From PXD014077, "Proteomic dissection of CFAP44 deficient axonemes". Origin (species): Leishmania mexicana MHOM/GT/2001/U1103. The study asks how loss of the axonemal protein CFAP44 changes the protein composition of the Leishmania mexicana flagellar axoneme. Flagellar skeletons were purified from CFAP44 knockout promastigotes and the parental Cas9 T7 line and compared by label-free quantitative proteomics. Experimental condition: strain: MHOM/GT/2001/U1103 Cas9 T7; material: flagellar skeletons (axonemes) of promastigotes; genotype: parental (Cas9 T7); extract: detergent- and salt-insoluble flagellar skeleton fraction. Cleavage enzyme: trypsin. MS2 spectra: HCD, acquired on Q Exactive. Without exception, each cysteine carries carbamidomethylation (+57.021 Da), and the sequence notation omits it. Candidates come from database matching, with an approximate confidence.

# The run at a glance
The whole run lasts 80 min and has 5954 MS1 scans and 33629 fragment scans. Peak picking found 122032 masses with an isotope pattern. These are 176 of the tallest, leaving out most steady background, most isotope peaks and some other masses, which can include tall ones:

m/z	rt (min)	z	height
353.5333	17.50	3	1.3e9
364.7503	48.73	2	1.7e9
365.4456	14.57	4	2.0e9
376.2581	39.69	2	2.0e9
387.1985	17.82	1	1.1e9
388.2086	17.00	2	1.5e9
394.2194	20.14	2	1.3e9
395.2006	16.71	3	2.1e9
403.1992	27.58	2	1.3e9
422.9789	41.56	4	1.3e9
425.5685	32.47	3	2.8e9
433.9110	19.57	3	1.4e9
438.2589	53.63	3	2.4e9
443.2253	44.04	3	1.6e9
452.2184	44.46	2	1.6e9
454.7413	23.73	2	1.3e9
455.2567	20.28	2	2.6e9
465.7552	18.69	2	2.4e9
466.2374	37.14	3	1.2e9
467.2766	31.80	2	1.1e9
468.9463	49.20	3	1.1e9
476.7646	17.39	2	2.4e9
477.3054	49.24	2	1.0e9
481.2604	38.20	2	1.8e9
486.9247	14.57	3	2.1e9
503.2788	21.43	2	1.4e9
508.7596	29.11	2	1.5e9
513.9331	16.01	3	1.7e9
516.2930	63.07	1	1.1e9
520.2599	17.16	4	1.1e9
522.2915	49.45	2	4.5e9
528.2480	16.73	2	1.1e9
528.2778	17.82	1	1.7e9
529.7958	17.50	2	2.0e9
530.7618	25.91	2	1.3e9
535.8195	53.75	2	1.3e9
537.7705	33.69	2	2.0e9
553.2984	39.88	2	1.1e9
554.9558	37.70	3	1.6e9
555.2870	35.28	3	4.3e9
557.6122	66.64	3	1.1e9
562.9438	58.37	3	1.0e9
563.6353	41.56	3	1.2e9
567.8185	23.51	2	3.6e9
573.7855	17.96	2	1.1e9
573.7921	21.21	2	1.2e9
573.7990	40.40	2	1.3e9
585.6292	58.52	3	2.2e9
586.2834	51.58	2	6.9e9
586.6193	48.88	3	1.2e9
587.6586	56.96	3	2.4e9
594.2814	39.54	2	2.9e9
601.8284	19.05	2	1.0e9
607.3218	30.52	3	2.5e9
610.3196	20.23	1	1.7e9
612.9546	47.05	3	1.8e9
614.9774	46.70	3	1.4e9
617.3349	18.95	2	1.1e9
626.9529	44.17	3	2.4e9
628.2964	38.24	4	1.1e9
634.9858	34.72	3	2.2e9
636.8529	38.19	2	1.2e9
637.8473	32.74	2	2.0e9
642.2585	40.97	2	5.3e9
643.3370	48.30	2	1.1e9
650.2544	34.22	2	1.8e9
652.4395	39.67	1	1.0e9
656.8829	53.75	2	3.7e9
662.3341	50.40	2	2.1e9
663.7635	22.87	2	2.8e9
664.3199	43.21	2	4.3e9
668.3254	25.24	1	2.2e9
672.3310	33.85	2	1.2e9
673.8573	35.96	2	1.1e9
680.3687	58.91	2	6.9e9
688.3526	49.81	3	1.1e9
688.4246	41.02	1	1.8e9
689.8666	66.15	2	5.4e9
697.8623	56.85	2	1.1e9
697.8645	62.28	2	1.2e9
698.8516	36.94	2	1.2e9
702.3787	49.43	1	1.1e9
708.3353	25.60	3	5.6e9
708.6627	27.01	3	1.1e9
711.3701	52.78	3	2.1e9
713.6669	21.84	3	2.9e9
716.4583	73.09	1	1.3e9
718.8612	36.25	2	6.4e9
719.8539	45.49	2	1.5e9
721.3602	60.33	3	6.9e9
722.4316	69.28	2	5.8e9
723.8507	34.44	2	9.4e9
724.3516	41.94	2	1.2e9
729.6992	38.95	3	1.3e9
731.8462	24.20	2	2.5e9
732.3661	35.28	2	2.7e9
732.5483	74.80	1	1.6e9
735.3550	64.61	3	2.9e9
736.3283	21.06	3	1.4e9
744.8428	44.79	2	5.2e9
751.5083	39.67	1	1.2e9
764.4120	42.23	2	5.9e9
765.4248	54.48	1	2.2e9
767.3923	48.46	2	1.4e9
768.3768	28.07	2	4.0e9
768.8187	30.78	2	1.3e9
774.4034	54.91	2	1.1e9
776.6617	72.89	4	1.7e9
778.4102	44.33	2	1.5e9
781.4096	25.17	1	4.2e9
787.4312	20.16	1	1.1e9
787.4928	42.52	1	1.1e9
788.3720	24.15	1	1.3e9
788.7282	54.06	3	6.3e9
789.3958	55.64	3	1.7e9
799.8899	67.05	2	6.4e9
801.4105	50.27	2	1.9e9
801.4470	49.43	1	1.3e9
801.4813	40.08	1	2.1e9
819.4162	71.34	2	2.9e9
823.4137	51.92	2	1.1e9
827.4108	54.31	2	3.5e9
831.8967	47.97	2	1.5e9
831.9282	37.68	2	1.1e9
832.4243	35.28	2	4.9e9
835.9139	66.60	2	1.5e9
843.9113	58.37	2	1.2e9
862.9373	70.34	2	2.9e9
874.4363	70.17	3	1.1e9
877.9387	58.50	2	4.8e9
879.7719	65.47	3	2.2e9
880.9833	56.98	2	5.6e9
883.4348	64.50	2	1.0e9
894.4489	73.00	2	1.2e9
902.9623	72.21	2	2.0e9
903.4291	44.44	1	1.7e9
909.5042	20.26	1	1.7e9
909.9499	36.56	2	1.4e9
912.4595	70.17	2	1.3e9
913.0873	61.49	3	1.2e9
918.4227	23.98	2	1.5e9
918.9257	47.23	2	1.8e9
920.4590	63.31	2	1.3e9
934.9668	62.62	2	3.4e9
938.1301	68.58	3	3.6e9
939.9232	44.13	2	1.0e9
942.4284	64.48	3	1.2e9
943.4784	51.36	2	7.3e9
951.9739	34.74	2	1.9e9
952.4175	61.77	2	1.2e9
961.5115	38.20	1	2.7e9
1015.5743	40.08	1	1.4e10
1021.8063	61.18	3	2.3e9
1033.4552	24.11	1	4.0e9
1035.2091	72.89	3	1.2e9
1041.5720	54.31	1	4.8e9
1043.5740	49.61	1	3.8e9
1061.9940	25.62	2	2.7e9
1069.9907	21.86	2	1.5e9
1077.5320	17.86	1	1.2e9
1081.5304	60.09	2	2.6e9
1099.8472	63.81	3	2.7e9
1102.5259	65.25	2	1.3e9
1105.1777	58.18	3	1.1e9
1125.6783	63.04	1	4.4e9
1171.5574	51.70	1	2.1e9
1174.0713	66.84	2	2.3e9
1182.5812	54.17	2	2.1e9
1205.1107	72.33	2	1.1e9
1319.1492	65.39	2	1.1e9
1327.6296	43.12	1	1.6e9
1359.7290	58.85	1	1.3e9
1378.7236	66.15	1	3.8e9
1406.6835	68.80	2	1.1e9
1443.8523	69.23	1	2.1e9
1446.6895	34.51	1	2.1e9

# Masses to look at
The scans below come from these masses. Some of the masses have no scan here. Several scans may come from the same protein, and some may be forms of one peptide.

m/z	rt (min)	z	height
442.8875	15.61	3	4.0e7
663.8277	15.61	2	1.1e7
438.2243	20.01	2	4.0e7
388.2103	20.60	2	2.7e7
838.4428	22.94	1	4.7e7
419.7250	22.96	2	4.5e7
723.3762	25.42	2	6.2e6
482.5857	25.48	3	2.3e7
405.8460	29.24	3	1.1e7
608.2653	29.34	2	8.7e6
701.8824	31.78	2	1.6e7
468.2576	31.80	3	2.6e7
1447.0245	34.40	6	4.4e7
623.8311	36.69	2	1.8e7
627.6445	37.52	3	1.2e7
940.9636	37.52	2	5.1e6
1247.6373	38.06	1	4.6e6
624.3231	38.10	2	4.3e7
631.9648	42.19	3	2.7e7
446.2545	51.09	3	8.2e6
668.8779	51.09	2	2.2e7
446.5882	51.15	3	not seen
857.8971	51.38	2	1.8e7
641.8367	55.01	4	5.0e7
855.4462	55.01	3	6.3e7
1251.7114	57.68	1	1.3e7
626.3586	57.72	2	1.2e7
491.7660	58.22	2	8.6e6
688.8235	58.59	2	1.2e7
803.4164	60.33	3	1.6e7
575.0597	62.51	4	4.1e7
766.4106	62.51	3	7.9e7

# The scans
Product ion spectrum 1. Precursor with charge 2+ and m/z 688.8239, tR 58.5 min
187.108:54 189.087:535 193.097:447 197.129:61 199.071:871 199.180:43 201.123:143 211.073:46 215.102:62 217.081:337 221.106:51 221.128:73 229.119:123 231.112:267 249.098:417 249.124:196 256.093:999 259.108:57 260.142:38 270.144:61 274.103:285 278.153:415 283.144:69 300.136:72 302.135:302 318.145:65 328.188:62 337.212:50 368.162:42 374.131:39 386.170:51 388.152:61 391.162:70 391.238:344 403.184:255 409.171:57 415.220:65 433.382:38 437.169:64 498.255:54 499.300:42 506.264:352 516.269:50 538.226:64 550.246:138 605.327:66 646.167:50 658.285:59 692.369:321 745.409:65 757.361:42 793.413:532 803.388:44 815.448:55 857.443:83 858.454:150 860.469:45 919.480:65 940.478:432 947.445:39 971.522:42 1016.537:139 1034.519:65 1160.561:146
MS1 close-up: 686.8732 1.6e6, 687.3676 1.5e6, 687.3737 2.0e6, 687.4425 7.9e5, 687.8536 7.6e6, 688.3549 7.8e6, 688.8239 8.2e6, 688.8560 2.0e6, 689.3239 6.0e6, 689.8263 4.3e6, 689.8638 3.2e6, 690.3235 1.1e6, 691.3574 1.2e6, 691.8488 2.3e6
Fragment annotation: 187.108 = SV internal, 189.087 = a2, 199.071 = b2-H2O, 201.123 = DL-CO internal, 215.102 = VD internal, 217.081 = b2, 221.128 = FT-CO internal, 229.119 = DL internal, 231.112 = FT-H2O internal, 249.124 = FT internal, 256.093 = b3-H2O, 260.142 = y2-H2O, 274.103 = b3, 278.153 = y2, 302.135 = SVD internal, 328.188 = VDL internal, 368.162 = GYF internal, 391.238 = y3, 403.184 = TSVD internal, 409.171 = a4, 415.220 = SVDL internal, 437.169 = b4, 506.264 = y4, 605.327 = y5, 692.369 = y6, 793.413 = y7, 940.478 = y8, 1160.561 = y10
Interpretation: DTGYFTSVDLMK (confidence 0.99)
From: EF-hand domain-containing protein (LMXM_08_1120, E9AMI2)

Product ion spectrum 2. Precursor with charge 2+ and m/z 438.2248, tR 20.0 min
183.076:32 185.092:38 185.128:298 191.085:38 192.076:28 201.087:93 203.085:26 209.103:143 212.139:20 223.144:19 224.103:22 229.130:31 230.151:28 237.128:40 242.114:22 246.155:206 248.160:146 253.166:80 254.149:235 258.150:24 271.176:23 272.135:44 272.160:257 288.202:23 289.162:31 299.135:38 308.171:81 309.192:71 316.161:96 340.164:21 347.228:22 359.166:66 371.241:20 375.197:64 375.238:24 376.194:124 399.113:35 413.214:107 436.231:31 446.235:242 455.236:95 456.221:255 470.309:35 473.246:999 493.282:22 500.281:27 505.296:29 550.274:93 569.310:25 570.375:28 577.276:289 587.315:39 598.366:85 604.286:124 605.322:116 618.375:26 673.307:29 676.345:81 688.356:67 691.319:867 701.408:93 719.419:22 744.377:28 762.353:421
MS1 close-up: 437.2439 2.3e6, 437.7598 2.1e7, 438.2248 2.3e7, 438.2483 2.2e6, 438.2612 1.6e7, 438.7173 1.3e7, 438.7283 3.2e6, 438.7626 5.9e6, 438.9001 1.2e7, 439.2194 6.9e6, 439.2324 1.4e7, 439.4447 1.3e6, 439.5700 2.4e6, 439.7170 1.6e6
Fragment annotation: 185.092 = PS internal, 185.128 = b2, 224.103 = PSG-H2O internal, 237.128 = y5 2+, 242.114 = PSG internal, 254.149 = b3-H2O, 272.135 = y3-NH3, 272.160 = b3, 289.162 = y3, 299.135 = PSGG internal, 359.166 = y4-NH3, 376.194 = y4, 455.236 = y5-H2O, 456.221 = y5-NH3, 473.246 = y5, 604.286 = y6, 673.307 = y7-H2O, 691.319 = y7, 762.353 = y8
Interpretation: IASMPSGGR (confidence 0.99)
From: EF-hand domain-containing protein (LMXM_08_1120, E9AMI2)
Probable co-eluting peptide: EAVMAEAR [z=2] - 201.087 = b2, 246.155 = y2, 375.197 = y3, 446.235 = y4, 577.276 = y5, 676.345 = y6

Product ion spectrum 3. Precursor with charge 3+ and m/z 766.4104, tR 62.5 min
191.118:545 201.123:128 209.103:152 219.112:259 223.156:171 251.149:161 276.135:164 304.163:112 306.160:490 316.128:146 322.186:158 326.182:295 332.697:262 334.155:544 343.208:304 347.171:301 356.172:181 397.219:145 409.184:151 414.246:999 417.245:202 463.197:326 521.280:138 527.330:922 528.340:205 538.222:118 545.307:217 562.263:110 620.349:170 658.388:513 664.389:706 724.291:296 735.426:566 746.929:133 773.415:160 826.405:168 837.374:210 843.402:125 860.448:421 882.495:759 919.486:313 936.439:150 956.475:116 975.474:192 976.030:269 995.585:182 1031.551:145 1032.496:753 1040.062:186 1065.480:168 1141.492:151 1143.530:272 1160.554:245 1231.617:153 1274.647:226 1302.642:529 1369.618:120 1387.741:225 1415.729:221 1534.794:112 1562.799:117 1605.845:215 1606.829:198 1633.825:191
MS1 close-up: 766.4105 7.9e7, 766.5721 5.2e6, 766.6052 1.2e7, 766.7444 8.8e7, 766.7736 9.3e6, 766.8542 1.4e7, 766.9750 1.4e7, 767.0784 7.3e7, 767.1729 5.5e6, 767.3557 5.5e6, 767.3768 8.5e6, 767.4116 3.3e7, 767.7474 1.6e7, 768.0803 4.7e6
Fragment annotation: 191.118 = a2, 209.103 = AH internal, 219.112 = b2, 223.156 = HI-CO internal, 251.149 = HI internal, 276.135 = FQ internal, 322.186 = AHI internal, 326.182 = y3-NH3, 332.697 = y6 2+, 343.208 = y3, 347.171 = b3, 356.172 = FAH internal, 397.219 = y4-NH3, 414.246 = y4, 527.330 = y5, 664.389 = y6, 735.426 = y7, 746.929 = y15 2+, 860.448 = y17-NH3 2+, 882.495 = y8, 919.486 = y18 2+, 976.030 = y19 2+, 995.585 = y9, 1031.551 = y20-NH3 2+, 1040.062 = y20 2+, 1231.617 = b12, 1274.647 = a13, 1302.642 = b13, 1387.741 = a14, 1415.729 = b14, 1534.794 = a15, 1562.799 = b15, 1605.845 = a16, 1633.825 = b16
Interpretation: AFQITEDRGAAAAIFAHIAPAR (confidence 0.99)
From: EF-hand domain-containing protein (LMXM_08_1120, E9AMI2)

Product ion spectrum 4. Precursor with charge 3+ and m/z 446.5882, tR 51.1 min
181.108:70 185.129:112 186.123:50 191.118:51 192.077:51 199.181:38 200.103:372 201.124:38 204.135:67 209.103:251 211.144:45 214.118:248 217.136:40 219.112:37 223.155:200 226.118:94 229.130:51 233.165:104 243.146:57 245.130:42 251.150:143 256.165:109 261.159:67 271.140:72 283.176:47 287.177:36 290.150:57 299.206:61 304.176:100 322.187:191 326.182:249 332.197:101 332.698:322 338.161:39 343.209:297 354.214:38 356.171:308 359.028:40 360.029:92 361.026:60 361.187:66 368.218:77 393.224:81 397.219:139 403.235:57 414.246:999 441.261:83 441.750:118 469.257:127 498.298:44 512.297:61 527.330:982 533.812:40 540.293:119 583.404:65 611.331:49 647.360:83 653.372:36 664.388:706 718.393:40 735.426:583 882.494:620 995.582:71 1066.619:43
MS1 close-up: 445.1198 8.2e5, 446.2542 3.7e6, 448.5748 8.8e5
Fragment annotation: 181.108 = AH-CO internal, 185.129 = AI internal, 191.118 = FA-CO internal, 200.103 = b3, 209.103 = AH internal, 214.118 = AAA internal, 219.112 = FA internal, 223.155 = HI-CO internal, 229.130 = y2-NH3, 233.165 = IF-CO internal, 243.146 = a4, 251.150 = HI internal, 256.165 = AAI internal, 261.159 = IF internal, 271.140 = b4, 322.187 = AHI internal, 326.182 = y3-NH3, 332.197 = AIF internal, 332.698 = y6 2+, 343.209 = y3, 356.171 = FAH internal, 368.218 = y7 2+, 393.224 = AHIA internal, 397.219 = y4-NH3, 403.235 = AAIF internal, 414.246 = y4, 441.750 = y8 2+, 469.257 = IFAH internal, 498.298 = y9 2+, 527.330 = y5, 533.812 = y10 2+, 647.360 = y6-NH3, 664.388 = y6, 718.393 = y7-NH3, 735.426 = y7, 882.494 = y8, 995.582 = y9, 1066.619 = y10
Interpretation: GAAAAIFAHIAPAR selected as M+1 (confidence 0.99)
From: EF-hand domain-containing protein (LMXM_08_1120, E9AMI2)

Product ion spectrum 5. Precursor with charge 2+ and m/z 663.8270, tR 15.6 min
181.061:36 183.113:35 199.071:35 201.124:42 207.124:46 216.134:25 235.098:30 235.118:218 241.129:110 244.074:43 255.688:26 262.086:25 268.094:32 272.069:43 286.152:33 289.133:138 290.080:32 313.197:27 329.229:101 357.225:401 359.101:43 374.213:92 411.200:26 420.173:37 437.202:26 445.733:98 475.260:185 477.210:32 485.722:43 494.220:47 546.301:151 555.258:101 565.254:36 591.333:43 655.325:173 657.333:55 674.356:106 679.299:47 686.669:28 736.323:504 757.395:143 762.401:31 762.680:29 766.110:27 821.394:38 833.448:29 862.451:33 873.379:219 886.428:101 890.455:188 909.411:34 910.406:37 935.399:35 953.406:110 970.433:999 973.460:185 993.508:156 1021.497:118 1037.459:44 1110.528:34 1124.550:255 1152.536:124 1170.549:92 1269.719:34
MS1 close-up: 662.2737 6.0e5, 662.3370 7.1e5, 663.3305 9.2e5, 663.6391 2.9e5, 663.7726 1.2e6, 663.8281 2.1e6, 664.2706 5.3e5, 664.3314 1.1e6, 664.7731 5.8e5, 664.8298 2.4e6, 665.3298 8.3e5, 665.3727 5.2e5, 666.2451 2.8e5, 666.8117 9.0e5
Fragment annotation: 183.113 = b2-H2O, 201.124 = b2, 207.124 = PH-CO internal, 235.118 = PH internal, 289.133 = y2-NH3, 329.229 = a3, 357.225 = b3, 420.173 = y3-NH3, 437.202 = y3, 445.733 = b9 2+, 477.210 = y9-NH3 2+, 485.722 = y9 2+, 494.220 = y4, 555.258 = y10-NH3 2+, 565.254 = y5, 591.333 = b5, 655.325 = precursor-NH3 2+, 679.299 = y6, 736.323 = y7, 762.401 = b7, 833.448 = b8, 873.379 = y8, 890.455 = b9, 953.406 = y9-NH3, 970.433 = y9, 993.508 = a10, 1021.497 = b10, 1124.550 = a11, 1152.536 = b11
Interpretation: VTRPHGNAGMMR (confidence 0.99)
From: Ribosomal protein l35a (LMXM_33_2470, E9B533)

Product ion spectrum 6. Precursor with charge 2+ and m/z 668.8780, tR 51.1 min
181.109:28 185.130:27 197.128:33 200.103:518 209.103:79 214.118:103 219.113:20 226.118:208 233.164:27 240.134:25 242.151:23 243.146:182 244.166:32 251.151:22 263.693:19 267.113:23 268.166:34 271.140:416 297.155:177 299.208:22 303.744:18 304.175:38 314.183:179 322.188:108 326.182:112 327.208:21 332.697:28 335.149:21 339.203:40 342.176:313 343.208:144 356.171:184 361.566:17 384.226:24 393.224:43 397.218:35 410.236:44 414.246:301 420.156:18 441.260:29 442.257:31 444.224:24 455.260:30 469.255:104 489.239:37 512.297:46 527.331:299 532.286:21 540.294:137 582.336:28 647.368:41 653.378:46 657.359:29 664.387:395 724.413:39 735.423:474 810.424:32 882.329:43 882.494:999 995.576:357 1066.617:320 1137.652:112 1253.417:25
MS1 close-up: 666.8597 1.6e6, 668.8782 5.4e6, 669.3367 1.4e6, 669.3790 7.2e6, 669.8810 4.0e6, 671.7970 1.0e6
Compared with scan 3, this peptide measures about 960.47 Da lighter. Shared peaks include that scan's y3, y4, y5, y6, y7, y8 and y9. Shifted by that mass: that scan's b13 to 342.176 (b5 here), b14 to 455.260 (b6 here).
Fragment annotation: 181.109 = AH-CO internal, 185.130 = AI internal, 200.103 = b3, 209.103 = AH internal, 214.118 = AAA internal, 219.113 = FA internal, 240.134 = APA internal, 243.146 = a4, 251.151 = HI internal, 271.140 = b4, 314.183 = a5, 322.188 = AHI internal, 326.182 = y3-NH3, 342.176 = b5, 343.208 = y3, 356.171 = FAH internal, 393.224 = AHIA internal, 397.218 = y4-NH3, 414.246 = y4, 455.260 = b6, 469.255 = IFAH internal, 527.331 = y5, 664.387 = y6, 735.423 = y7, 810.424 = b9, 882.494 = y8, 995.576 = y9, 1066.617 = y10, 1137.652 = y11
Interpretation: GAAAAIFAHIAPAR (confidence 0.99)
From: EF-hand domain-containing protein (LMXM_08_1120, E9AMI2)

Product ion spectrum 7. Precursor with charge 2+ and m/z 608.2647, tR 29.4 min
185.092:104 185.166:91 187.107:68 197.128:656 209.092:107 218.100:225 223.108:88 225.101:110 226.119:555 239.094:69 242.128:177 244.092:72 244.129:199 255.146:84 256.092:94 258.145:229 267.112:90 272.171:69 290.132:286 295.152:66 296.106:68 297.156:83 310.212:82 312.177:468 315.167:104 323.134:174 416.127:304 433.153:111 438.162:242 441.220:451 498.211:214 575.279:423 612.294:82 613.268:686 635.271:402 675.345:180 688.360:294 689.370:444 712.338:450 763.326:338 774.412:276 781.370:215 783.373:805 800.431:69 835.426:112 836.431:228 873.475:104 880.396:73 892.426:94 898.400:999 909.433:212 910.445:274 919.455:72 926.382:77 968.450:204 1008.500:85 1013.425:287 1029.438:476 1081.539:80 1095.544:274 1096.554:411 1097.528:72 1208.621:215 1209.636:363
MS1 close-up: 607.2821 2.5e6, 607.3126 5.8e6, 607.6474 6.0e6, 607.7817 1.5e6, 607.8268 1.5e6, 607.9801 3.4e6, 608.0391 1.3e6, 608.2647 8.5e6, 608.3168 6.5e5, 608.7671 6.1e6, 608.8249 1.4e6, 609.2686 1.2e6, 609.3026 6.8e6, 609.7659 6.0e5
Fragment annotation: 290.132 = a2, 295.152 = y2-NH3, 312.177 = y2, 433.153 = b3, 441.220 = y3, 613.268 = y5, 712.338 = y6, 783.373 = y7, 880.396 = y8-H2O, 898.400 = y8, 1029.438 = y9
Interpretation: WMDAVGDEHR (confidence 0.99)
From: EF-hand domain-containing protein (LMXM_08_1120, E9AMI2)

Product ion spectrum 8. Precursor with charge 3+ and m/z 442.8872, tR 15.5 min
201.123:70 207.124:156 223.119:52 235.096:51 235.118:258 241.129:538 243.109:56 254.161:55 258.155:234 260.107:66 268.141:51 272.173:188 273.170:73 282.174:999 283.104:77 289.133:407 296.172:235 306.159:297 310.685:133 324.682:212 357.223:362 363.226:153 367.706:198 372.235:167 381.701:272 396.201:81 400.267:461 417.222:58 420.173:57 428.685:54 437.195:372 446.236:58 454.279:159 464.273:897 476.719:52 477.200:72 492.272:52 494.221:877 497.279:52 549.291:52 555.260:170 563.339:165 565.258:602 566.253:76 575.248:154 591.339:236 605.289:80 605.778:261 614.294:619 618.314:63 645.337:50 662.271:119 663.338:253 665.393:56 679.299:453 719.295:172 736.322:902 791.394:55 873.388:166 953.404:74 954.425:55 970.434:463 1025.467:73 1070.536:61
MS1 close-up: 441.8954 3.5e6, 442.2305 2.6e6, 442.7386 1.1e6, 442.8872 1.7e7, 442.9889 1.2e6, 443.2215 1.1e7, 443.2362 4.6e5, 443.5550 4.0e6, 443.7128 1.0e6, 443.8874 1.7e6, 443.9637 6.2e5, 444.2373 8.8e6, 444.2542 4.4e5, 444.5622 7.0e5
The same neutral mass as scan 5, in a different charge state and at about the same time. Shared peaks include that scan's b5, y3, y4, y5, y6, y7, y8 and y9.
Fragment annotation: 201.123 = b2, 207.124 = PH-CO internal, 235.118 = PH internal, 243.109 = GNA internal, 254.161 = RP internal, 258.155 = TR internal, 260.107 = AGM internal, 289.133 = y2-NH3, 296.172 = b5 2+, 306.159 = y2, 324.682 = b6 2+, 357.223 = b3, 381.701 = b7 2+, 417.222 = b8 2+, 420.173 = y3-NH3, 428.685 = y8-NH3 2+, 437.195 = y3, 454.279 = b4, 494.221 = y4, 555.260 = y10-NH3 2+, 563.339 = a5, 565.258 = y5, 591.339 = b5, 605.289 = y11-H2O 2+, 605.778 = y11-NH3 2+, 614.294 = y11 2+, 662.271 = y6-NH3, 679.299 = y6, 719.295 = y7-NH3, 736.322 = y7, 873.388 = y8, 953.404 = y9-NH3, 970.434 = y9
Interpretation: VTRPHGNAGMMR (confidence 0.99)
From: Ribosomal protein l35a (LMXM_33_2470, E9B533)

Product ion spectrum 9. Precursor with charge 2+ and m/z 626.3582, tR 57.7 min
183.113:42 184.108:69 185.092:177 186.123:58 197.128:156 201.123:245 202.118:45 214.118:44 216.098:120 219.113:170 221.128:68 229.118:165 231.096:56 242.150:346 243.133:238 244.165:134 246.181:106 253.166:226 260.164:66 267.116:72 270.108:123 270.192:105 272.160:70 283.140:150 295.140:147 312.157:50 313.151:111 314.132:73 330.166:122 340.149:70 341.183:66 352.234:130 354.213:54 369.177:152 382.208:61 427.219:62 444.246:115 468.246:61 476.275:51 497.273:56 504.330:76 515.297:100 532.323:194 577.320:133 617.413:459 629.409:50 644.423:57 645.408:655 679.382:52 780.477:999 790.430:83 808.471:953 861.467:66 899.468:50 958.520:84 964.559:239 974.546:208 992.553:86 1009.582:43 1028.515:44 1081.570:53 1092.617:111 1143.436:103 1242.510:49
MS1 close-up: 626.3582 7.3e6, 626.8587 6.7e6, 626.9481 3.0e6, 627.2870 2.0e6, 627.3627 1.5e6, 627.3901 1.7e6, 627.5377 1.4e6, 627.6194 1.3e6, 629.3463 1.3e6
Fragment annotation: 242.150 = y2-H2O, 243.133 = y2-NH3, 253.166 = b2-NH3, 270.192 = b2, 295.140 = PSQ-H2O internal, 313.151 = PSQ internal, 330.166 = y3-NH3, 352.234 = b3-NH3, 427.219 = y4-NH3, 444.246 = y4, 504.330 = a4, 515.297 = b4-NH3, 532.323 = b4, 617.413 = a5, 645.408 = b5, 780.477 = a6, 808.471 = b6, 964.559 = a8, 974.546 = b8-H2O, 992.553 = b8
Interpretation: IRVYLYPSQI (confidence 0.99)
From: Ribosomal protein l35a (LMXM_33_2470, E9B533)
Probable co-eluting peptide: VETGIMKPGDVVTFAPANVTTEVK [z=4] - 229.118 = b2, 246.181 = y2, 476.275 = y4, 577.320 = y5, 790.430 = y7, 861.467 = y8, 958.520 = y9, 1028.515 = b10

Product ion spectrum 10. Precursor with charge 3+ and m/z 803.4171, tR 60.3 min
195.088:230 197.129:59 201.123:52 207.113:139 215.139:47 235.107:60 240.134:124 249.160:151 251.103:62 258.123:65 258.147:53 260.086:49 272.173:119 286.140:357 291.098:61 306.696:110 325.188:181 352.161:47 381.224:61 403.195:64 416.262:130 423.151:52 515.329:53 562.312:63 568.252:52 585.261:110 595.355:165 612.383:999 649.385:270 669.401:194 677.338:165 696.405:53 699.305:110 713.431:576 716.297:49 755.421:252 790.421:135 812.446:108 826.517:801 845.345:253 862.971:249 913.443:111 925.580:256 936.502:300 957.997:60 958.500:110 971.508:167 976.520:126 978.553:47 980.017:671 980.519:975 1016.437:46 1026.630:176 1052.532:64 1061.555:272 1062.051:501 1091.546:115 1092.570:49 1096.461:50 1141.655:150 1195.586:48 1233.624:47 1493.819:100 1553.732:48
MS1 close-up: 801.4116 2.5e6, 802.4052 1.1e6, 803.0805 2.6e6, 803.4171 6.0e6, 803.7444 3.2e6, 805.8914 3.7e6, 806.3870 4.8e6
Fragment annotation: 197.129 = PV internal, 201.123 = TV internal, 207.113 = SF-CO internal, 215.139 = IT internal, 235.107 = SF internal, 251.103 = YS internal, 258.147 = a3, 286.140 = b3, 306.696 = y5 2+, 325.188 = PVQ internal, 416.262 = y3, 515.329 = y4, 585.261 = PDRDT internal, 595.355 = y5-NH3, 612.383 = y5, 649.385 = y11 2+, 696.405 = y6-NH3, 713.431 = y6, 755.421 = y13 2+, 812.446 = y14 2+, 826.517 = y7, 862.971 = y15 2+, 925.580 = y8, 936.502 = y16 2+, 971.508 = y17-NH3 2+, 980.017 = y17 2+, 980.519 = y17 2+ isotope, 1026.630 = y9, 1052.532 = y18-H2O 2+, 1061.555 = y18 2+, 1062.051 = y18 2+ isotope, 1141.655 = y10
Interpretation: GDLYSFTNPDRDTVITPVQLR selected as M+1 (confidence 0.99)
From: EF-hand domain-containing protein (LMXM_08_1120, E9AMI2)

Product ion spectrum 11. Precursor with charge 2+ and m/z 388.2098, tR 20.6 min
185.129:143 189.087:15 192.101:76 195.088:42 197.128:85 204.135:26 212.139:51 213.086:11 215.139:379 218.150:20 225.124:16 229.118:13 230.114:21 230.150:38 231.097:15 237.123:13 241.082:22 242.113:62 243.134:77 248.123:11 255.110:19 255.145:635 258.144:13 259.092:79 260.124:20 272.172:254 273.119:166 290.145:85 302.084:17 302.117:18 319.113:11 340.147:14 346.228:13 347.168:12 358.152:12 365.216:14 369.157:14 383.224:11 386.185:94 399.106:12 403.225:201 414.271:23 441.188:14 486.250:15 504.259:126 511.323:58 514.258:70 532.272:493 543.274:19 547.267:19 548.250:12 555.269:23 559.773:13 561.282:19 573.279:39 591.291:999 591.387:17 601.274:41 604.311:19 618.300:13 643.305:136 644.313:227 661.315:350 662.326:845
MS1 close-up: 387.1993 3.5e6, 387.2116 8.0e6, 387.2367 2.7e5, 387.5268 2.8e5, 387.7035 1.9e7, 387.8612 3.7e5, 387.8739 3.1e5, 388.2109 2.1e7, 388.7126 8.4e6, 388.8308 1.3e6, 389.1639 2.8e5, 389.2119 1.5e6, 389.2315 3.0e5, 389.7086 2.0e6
Fragment annotation: 185.129 = b2, 189.087 = ST internal, 242.113 = AST-H2O internal, 255.145 = y2-NH3, 260.124 = AST internal, 272.172 = y2, 386.185 = y3-NH3, 486.250 = y4-H2O, 504.259 = y4, 573.279 = y5-H2O, 591.291 = y5, 644.313 = y6-H2O, 662.326 = y6
Interpretation: LASTMPR (confidence 0.80)
From: EF-hand domain-containing protein (LMXM_08_1120, E9AMI2), if the peptide is right

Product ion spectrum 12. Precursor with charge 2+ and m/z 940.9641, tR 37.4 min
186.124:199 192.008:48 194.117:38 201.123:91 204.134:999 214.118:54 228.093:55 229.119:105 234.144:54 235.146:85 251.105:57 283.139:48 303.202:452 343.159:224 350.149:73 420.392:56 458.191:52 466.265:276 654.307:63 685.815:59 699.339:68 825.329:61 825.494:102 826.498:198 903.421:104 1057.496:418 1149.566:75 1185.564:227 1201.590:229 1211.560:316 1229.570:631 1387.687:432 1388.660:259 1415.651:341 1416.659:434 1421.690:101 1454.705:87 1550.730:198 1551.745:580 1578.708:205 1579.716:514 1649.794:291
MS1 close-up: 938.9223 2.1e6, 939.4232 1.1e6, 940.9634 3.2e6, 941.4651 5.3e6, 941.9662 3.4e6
Fragment annotation: 186.124 = y2-H2O, 201.123 = a2, 204.134 = y2, 214.118 = NV internal, 229.119 = b2, 303.202 = y3, 343.159 = b3, 350.149 = WY internal, 466.265 = y4, 1057.496 = b9, 1211.560 = b11-H2O, 1229.570 = b11, 1415.651 = b12, 1416.659 = b12 isotope, 1421.690 = y12-H2O, 1578.708 = b13
Interpretation: VENVNTREDATWYVGK (confidence 0.90)
From: Ribosomal protein l35a (LMXM_33_2470, E9B533)

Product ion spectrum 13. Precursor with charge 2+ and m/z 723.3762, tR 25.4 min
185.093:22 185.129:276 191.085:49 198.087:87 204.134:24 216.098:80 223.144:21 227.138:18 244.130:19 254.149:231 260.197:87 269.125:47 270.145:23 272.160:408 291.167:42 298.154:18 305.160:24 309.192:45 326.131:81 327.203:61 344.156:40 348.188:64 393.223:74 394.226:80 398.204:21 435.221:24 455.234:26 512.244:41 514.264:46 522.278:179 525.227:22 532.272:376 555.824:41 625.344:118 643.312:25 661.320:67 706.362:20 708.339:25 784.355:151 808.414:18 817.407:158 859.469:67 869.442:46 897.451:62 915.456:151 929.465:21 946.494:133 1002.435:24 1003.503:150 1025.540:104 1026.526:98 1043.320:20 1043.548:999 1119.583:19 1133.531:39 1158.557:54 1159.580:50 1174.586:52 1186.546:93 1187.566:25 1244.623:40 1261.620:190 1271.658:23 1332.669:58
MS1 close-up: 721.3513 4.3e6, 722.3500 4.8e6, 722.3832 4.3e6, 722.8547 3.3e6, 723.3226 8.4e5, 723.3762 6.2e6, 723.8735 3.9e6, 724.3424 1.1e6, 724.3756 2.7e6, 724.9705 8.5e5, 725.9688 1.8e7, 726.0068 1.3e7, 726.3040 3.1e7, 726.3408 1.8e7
Against scan 2, the neutral mass is about 570.30 Da heavier. Recurring here: scan 2's b2 and b3. Moved by the same mass, divided by the ion's charge: scan 2's y3 to 859.469 (y8 here), y4 to 946.494 (y9 here), y5 to 1043.548 (y10 here), y5 2+ to 522.278 (y10 2+ here), y6 to 1174.586 (y11 here).
Fragment annotation: 185.093 = PS internal, 185.129 = b2, 254.149 = b3-H2O, 260.197 = y2, 272.160 = b3, 455.234 = PSGGR internal, 522.278 = y10 2+, 859.469 = y8, 929.465 = y9-NH3, 946.494 = y9, 1025.540 = y10-H2O, 1026.526 = y10-NH3, 1043.548 = y10, 1158.557 = a12, 1174.586 = y11, 1186.546 = b12, 1261.620 = y12, 1332.669 = y13
Interpretation: IASMPSGGREAELK (confidence 0.99)
From: EF-hand domain-containing protein (LMXM_08_1120, E9AMI2)

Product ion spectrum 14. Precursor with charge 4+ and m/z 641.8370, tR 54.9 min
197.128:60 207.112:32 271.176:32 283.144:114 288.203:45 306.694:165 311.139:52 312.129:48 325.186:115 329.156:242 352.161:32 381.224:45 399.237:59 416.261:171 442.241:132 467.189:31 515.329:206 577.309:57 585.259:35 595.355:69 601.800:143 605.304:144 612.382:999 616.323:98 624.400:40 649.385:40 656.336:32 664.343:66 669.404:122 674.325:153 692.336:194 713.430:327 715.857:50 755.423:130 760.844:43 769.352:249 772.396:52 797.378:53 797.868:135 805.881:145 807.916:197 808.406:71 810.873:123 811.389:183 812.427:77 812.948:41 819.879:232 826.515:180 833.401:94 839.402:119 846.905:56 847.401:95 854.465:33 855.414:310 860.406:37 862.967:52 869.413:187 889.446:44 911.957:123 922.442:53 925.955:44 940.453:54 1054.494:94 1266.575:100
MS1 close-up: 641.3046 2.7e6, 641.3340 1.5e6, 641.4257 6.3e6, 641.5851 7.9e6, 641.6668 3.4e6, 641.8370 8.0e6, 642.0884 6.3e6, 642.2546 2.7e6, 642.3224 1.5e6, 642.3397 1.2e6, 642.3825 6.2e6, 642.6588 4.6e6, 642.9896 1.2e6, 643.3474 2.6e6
Fragment annotation: 197.128 = PV internal, 271.176 = y2-NH3, 288.203 = y2, 306.694 = y5 2+, 312.129 = b3-NH3, 325.186 = PVQ internal, 329.156 = b3, 399.237 = y3-NH3, 416.261 = y3, 442.241 = b4, 515.329 = y4, 577.309 = a5, 585.259 = PDRDT internal, 595.355 = y5-NH3, 605.304 = b5, 612.382 = y5, 649.385 = y11 2+, 664.343 = a6, 674.325 = b6-H2O, 692.336 = b6, 713.430 = y6, 755.423 = y13 2+, 760.844 = b13-NH3 2+, 769.352 = b13 2+, 810.873 = b14-H2O 2+, 819.879 = b14 2+, 826.515 = y7, 839.402 = b7, 860.406 = b15-H2O 2+, 862.967 = y15 2+, 869.413 = b15 2+, 922.442 = b8-H2O, 925.955 = b16 2+, 940.453 = b8, 1054.494 = b9, 1266.575 = b11
Interpretation: RGDLYSFTNPDRDTVITPVQLR selected as M+1 (confidence 0.99)
From: EF-hand domain-containing protein (LMXM_08_1120, E9AMI2)

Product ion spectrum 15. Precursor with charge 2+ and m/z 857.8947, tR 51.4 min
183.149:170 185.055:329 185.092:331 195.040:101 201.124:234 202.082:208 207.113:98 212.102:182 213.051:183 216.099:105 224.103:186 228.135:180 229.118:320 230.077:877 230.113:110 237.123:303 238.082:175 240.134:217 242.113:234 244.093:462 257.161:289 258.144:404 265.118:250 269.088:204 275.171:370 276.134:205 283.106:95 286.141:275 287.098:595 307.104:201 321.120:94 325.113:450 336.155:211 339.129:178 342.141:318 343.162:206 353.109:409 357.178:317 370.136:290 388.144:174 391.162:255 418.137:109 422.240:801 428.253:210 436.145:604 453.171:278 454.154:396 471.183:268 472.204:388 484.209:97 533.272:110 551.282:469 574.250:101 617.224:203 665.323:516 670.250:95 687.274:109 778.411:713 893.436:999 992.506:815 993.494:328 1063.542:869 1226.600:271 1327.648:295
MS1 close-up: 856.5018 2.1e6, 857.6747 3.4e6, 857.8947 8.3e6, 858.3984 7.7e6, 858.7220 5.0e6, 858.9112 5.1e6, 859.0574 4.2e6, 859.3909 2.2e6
Fragment annotation: 201.124 = DL-CO internal, 202.082 = a2, 213.051 = b2-NH3, 216.099 = NE-CO internal, 228.135 = LN internal, 229.118 = DL internal, 230.077 = b2, 237.123 = TY-CO internal, 244.093 = NE internal, 257.161 = y2-H2O, 258.144 = y2-NH3, 265.118 = TY internal, 269.088 = b3-H2O, 275.171 = y2, 276.134 = FQ internal, 286.141 = AVD internal, 287.098 = b3, 336.155 = TYA internal, 343.162 = DLN internal, 357.178 = LNE internal, 370.136 = b4-H2O, 388.144 = b4, 391.162 = NEF internal, 422.240 = y3, 471.183 = b5-H2O, 472.204 = DLNE internal, 533.272 = y4-H2O, 551.282 = y4, 665.323 = y5, 778.411 = y6, 893.436 = y7, 992.506 = y8, 1063.542 = y9, 1226.600 = y10, 1327.648 = y11
Interpretation: DNGTTYAVDLNEFQK (confidence 0.90)
From: EF-hand domain-containing protein (LMXM_08_1120, E9AMI2)

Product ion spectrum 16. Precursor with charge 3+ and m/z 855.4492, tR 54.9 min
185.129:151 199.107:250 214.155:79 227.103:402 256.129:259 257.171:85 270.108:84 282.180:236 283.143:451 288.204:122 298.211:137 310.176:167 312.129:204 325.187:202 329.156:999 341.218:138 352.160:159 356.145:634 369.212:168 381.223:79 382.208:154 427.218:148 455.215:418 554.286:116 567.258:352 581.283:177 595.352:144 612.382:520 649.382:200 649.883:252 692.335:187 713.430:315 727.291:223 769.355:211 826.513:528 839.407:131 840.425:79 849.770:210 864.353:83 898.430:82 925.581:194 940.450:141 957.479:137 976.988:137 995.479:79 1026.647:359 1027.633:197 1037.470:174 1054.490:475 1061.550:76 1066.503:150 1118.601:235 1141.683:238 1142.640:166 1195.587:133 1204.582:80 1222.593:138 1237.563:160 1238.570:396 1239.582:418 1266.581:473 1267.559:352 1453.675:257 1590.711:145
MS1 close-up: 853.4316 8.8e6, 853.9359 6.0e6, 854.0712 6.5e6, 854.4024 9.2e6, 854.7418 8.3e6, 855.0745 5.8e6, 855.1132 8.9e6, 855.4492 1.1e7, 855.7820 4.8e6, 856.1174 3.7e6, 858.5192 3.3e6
Fragment annotation: 288.204 = y2, 312.129 = b3-NH3, 325.187 = PVQ internal, 329.156 = b3, 341.218 = VQL internal, 595.352 = y5-NH3, 612.382 = y5, 649.382 = y11 2+, 649.883 = y11 2+ isotope, 692.335 = b6, 713.430 = y6, 769.355 = b13 2+, 826.513 = y7, 839.407 = b7, 925.581 = y8, 940.450 = b8, 1037.470 = b9-NH3, 1054.490 = b9, 1061.550 = y18 2+, 1238.570 = a11, 1239.582 = a11 isotope, 1266.581 = b11
Interpretation: RGDLYSFTNPDRDTVITPVQLR selected as M+1 (confidence 0.99)
From: EF-hand domain-containing protein (LMXM_08_1120, E9AMI2)

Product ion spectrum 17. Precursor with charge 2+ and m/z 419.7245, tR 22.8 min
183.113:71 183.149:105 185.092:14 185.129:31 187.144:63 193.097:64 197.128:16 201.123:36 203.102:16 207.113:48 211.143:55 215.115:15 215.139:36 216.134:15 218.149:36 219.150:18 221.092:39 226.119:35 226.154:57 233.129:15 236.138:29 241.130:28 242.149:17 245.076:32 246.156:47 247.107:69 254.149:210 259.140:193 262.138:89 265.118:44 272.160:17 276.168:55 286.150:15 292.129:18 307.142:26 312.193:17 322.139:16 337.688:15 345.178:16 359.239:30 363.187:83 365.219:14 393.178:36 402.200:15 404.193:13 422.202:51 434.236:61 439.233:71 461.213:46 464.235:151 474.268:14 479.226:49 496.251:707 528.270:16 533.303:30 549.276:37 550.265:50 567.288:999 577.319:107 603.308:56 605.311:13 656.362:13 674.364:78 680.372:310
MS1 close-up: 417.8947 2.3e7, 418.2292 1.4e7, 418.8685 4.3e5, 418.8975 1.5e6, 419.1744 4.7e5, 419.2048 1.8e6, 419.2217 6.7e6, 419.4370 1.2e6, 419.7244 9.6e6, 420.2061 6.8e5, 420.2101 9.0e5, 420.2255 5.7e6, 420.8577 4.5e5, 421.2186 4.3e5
Fragment annotation: 185.129 = LA internal, 187.144 = TL-CO internal, 193.097 = GY-CO internal, 197.128 = TL-H2O internal, 215.139 = TL internal, 221.092 = GY internal, 242.149 = LAG internal, 247.107 = YT-H2O internal, 254.149 = b3-H2O, 259.140 = y2-NH3, 265.118 = YT internal, 272.160 = b3, 276.168 = y2, 292.129 = AGY internal, 322.139 = GYT internal, 393.178 = AGYT internal, 422.202 = y3-NH3, 439.233 = y3, 479.226 = y4-NH3, 496.251 = y4, 549.276 = y5-H2O, 550.265 = y5-NH3, 567.288 = y5, 680.372 = y6
Interpretation: GTLAGYTR (confidence 0.99)
From: Ribosomal protein l35a (LMXM_33_2470, E9B533)

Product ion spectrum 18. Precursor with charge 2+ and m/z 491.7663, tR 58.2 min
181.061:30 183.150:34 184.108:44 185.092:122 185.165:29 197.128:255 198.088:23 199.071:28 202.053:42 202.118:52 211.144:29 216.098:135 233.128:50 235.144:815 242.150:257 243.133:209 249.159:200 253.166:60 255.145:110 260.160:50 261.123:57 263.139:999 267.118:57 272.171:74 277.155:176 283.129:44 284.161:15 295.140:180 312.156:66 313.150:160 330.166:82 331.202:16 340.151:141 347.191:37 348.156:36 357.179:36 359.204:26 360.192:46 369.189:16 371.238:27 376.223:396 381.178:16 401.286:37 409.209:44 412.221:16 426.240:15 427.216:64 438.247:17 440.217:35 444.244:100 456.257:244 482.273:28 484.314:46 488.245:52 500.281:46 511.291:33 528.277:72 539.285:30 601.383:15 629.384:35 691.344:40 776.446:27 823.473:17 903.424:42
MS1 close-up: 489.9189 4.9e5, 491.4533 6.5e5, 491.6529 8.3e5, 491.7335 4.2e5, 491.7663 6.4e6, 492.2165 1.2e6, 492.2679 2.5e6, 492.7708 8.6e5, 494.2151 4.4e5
Relative to scan 9, this peptide measures about 269.18 Da lighter. Shared peaks include that scan's y4. Shifted by that mass: scan 9's b4 to 263.139 (b2 here), b5 to 376.223 (b3 here), b6 to 539.285 (b4 here).
Fragment annotation: 185.092 = PS internal, 198.088 = SQ-H2O internal, 216.098 = SQ internal, 233.128 = YP-CO internal, 235.144 = a2, 242.150 = y2-H2O, 243.133 = y2-NH3, 249.159 = YL-CO internal, 260.160 = y2, 261.123 = YP internal, 263.139 = b2, 277.155 = YL internal, 295.140 = PSQ-H2O internal, 313.150 = PSQ internal, 330.166 = y3-NH3, 347.191 = y3, 348.156 = YPS internal, 376.223 = b3, 427.216 = y4-NH3, 440.217 = YLY internal, 444.244 = y4, 511.291 = a4, 539.285 = b4
Interpretation: VYLYPSQI (confidence 0.99)
From: Ribosomal protein l35a (LMXM_33_2470, E9B533)

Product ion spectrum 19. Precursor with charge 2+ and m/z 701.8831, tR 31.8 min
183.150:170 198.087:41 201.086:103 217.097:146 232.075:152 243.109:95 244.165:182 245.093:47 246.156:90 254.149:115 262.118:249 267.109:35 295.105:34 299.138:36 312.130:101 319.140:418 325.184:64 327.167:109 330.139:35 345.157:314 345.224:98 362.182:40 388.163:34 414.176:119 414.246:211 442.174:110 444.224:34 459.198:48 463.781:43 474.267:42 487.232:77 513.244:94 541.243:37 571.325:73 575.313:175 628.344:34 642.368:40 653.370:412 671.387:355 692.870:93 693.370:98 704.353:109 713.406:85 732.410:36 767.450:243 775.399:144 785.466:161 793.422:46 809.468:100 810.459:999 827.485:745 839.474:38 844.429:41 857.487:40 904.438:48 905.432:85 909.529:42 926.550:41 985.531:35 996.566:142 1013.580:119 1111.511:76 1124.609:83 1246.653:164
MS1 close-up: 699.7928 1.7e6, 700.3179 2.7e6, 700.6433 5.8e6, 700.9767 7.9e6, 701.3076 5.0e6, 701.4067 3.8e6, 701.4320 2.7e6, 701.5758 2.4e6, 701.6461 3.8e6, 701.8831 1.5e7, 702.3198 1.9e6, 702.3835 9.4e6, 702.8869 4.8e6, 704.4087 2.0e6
Fragment annotation: 243.109 = NGA internal, 245.093 = b2-NH3, 262.118 = b2, 319.140 = b3, 327.167 = PASA internal, 330.139 = NGAS internal, 414.246 = y8 2+, 459.198 = b5-H2O, 463.781 = y9 2+, 571.325 = y12 2+, 628.344 = y13 2+, 642.368 = y6-NH3, 692.870 = precursor-H2O 2+, 693.370 = precursor-NH3 2+, 713.406 = y7-NH3, 809.468 = y8-H2O, 810.459 = y8-NH3, 827.485 = y8, 909.529 = y9-NH3, 926.550 = y9, 996.566 = y10-NH3, 1013.580 = y10, 1124.609 = y12-NH3
Interpretation: FNGASVPASAIGRR (confidence 0.90)
From: Ribosomal protein l35a (LMXM_33_2470, E9B533)

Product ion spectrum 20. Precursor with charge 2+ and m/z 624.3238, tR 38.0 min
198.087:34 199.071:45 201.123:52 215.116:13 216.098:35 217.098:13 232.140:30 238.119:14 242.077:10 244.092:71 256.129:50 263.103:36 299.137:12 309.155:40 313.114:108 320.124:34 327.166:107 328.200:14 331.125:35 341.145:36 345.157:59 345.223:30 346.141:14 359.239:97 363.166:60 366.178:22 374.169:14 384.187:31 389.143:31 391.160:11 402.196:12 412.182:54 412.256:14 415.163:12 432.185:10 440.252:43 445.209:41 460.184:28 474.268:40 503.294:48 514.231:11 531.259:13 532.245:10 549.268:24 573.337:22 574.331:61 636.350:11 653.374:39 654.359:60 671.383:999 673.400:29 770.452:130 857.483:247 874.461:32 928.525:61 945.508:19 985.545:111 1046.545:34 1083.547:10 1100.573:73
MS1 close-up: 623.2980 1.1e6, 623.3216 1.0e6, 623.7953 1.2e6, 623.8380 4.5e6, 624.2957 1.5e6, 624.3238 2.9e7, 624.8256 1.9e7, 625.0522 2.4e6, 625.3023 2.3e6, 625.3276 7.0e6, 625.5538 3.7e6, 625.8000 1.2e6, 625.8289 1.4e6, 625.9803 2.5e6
Fragment annotation: 198.087 = GAS-H2O internal, 215.116 = y2-NH3, 216.098 = GAS internal, 232.140 = y2, 238.119 = PAS-H2O internal, 244.092 = N(deam)GA internal, 256.129 = PAS internal, 263.103 = b2, 320.124 = b3, 327.166 = PASA internal, 328.200 = y3-NH3, 331.125 = N(deam)GAS internal, 345.223 = y3, 363.166 = a4, 391.160 = b4, 440.252 = PASAI internal, 460.184 = b5-H2O, 503.294 = y5, 574.331 = y6, 653.374 = y7-H2O, 654.359 = y7-NH3, 671.383 = y7, 770.452 = y8, 857.483 = y9, 928.525 = y10, 985.545 = y11, 1083.547 = y12-NH3, 1100.573 = y12
Interpretation: FN(deam)GASVPASAIGR (confidence 0.99)
From: Ribosomal protein l35a (LMXM_33_2470, E9B533)

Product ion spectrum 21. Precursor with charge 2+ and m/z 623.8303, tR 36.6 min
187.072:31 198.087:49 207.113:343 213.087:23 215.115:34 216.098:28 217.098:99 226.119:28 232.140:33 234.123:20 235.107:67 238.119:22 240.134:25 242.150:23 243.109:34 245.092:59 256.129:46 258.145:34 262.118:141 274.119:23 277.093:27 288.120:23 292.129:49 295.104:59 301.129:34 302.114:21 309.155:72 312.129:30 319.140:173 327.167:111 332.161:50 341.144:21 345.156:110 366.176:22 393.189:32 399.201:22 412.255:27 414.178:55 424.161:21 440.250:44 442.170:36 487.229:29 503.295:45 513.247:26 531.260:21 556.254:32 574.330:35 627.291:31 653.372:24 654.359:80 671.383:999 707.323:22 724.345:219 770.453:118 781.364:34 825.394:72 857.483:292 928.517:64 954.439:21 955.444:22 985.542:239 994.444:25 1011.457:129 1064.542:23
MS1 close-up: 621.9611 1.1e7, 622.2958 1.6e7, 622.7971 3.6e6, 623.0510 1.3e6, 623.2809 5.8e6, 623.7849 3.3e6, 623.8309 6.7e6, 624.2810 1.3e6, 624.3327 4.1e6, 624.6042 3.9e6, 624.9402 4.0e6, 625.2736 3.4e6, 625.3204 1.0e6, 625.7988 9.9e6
Compared with scan 20, this peptide measures about 0.99 Da lighter. Shared peaks include that scan's y2, y5, y6, y7, y8, y9, y10 and y11. Shifted by that mass: scan 20's b2 to 262.118, b3 to 319.140.
Fragment annotation: 198.087 = GAS-H2O internal, 215.115 = y2-NH3, 216.098 = GAS internal, 232.140 = y2, 234.123 = a2, 238.119 = PAS-H2O internal, 240.134 = ASV-H2O internal, 242.150 = AIG internal, 243.109 = NGA internal, 245.092 = b2-NH3, 256.129 = PAS internal, 258.145 = ASV internal, 262.118 = b2, 301.129 = b3-H2O, 302.114 = b3-NH3, 319.140 = b3, 327.167 = PASA internal, 440.250 = PASAI internal, 503.295 = y5, 574.330 = y6, 653.372 = y7-H2O, 654.359 = y7-NH3, 671.383 = y7, 770.453 = y8, 857.483 = y9, 928.517 = y10, 985.542 = y11
Interpretation: FNGASVPASAIGR (confidence 0.99)
From: Ribosomal protein l35a (LMXM_33_2470, E9B533)
Probable co-eluting peptide: SFGETPAYMSR [z=2] - 235.107 = b2, 292.129 = b3, 393.189 = y3, 556.254 = y4, 627.291 = y5, 724.345 = y6, 825.394 = y7, 954.439 = y8, 1011.457 = y9

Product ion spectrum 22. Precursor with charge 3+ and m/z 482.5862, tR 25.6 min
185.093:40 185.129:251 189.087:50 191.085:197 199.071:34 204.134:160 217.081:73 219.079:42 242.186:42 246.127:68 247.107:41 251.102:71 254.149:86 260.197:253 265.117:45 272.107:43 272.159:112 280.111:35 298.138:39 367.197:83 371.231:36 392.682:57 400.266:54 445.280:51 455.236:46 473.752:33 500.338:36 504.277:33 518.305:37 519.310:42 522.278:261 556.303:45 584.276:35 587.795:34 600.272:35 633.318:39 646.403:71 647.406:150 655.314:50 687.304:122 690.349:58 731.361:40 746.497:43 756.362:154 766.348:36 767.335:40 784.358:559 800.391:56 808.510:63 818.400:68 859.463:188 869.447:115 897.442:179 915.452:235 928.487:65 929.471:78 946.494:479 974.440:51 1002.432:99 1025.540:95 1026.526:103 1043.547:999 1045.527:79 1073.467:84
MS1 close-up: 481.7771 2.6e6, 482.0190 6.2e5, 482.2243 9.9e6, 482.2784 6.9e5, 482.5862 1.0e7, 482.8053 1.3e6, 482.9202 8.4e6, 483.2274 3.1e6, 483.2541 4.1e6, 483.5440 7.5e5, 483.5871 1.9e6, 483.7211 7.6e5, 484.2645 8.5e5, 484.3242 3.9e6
The same neutral mass as scan 13, in a different charge state and at about the same time. The peaks in common include scan 13's b2, b3, y2, y8, y9, y10 and y10 2+.
Fragment annotation: 185.093 = PS internal, 185.129 = b2, 191.085 = SM-CO internal, 219.079 = SM internal, 242.186 = y2-H2O, 254.149 = b3-H2O, 260.197 = y2, 272.159 = b3, 371.231 = y3-H2O, 455.236 = PSGGR internal, 473.752 = y9 2+, 522.278 = y10 2+, 584.276 = PSGGRE internal, 587.795 = y11 2+, 859.463 = y8, 928.487 = y9-H2O, 929.471 = y9-NH3, 946.494 = y9, 1025.540 = y10-H2O, 1026.526 = y10-NH3, 1043.547 = y10
Interpretation: IASMPSGGREAELK (confidence 0.90)
From: EF-hand domain-containing protein (LMXM_08_1120, E9AMI2)

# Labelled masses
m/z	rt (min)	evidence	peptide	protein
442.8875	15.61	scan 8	VTRPHGNAGMMR	Ribosomal protein l35a (E9B533)
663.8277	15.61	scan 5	VTRPHGNAGMMR	Ribosomal protein l35a (E9B533)
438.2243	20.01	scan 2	IASMPSGGR	EF-hand domain-containing protein (E9AMI2)
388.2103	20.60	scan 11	LASTMPR (uncertain)	EF-hand domain-containing protein (E9AMI2), if the peptide is right
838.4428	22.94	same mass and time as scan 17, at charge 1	GTLAGYTR	Ribosomal protein l35a (E9B533)
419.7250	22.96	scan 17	GTLAGYTR	Ribosomal protein l35a (E9B533)
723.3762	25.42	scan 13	IASMPSGGREAELK	EF-hand domain-containing protein (E9AMI2)
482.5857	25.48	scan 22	IASMPSGGREAELK	EF-hand domain-containing protein (E9AMI2)
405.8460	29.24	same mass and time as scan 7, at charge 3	WMDAVGDEHR	EF-hand domain-containing protein (E9AMI2)
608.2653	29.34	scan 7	WMDAVGDEHR	EF-hand domain-containing protein (E9AMI2)
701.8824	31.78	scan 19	FNGASVPASAIGRR	Ribosomal protein l35a (E9B533)
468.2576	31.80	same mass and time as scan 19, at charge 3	FNGASVPASAIGRR	Ribosomal protein l35a (E9B533)
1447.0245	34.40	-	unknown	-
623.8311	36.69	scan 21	FNGASVPASAIGR	Ribosomal protein l35a (E9B533)
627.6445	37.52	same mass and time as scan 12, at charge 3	VENVNTREDATWYVGK	Ribosomal protein l35a (E9B533)
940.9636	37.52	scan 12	VENVNTREDATWYVGK	Ribosomal protein l35a (E9B533)
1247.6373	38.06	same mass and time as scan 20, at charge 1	FN(deam)GASVPASAIGR	Ribosomal protein l35a (E9B533)
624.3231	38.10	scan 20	FN(deam)GASVPASAIGR	Ribosomal protein l35a (E9B533)
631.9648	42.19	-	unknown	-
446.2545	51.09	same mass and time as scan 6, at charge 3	GAAAAIFAHIAPAR	EF-hand domain-containing protein (E9AMI2)
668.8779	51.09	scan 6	GAAAAIFAHIAPAR	EF-hand domain-containing protein (E9AMI2)
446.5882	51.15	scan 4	GAAAAIFAHIAPAR selected as M+1	EF-hand domain-containing protein (E9AMI2)
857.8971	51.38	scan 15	DNGTTYAVDLNEFQK	EF-hand domain-containing protein (E9AMI2)
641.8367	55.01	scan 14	RGDLYSFTNPDRDTVITPVQLR selected as M+1	EF-hand domain-containing protein (E9AMI2)
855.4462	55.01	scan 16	RGDLYSFTNPDRDTVITPVQLR selected as M+1	EF-hand domain-containing protein (E9AMI2)
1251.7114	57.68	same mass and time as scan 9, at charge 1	IRVYLYPSQI	Ribosomal protein l35a (E9B533)
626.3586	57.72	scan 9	IRVYLYPSQI	Ribosomal protein l35a (E9B533)
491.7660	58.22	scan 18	VYLYPSQI	Ribosomal protein l35a (E9B533)
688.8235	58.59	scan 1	DTGYFTSVDLMK	EF-hand domain-containing protein (E9AMI2)
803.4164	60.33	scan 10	GDLYSFTNPDRDTVITPVQLR selected as M+1	EF-hand domain-containing protein (E9AMI2)
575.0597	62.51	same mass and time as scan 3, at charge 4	AFQITEDRGAAAAIFAHIAPAR	EF-hand domain-containing protein (E9AMI2)
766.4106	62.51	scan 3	AFQITEDRGAAAAIFAHIAPAR	EF-hand domain-containing protein (E9AMI2)

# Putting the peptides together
- Scans 1, 2, 3, 4, 6, 7, 10, 13, 14, 15, 16 and 22: 9 peptides of EF-hand domain-containing protein (LMXM_08_1120, E9AMI2). These scans cover residues 661-704, 710-723, 767-788 and 825-839 of its 861 residues. Scan 11 may belong here too.
- Scans 5, 8, 9, 12, 17, 18, 19, 20 and 21: 7 peptides of Ribosomal protein l35a (LMXM_33_2470, E9B533). These scans cover residues 37-44, 58-73, 107-118 and 121-144 of its 144 residues.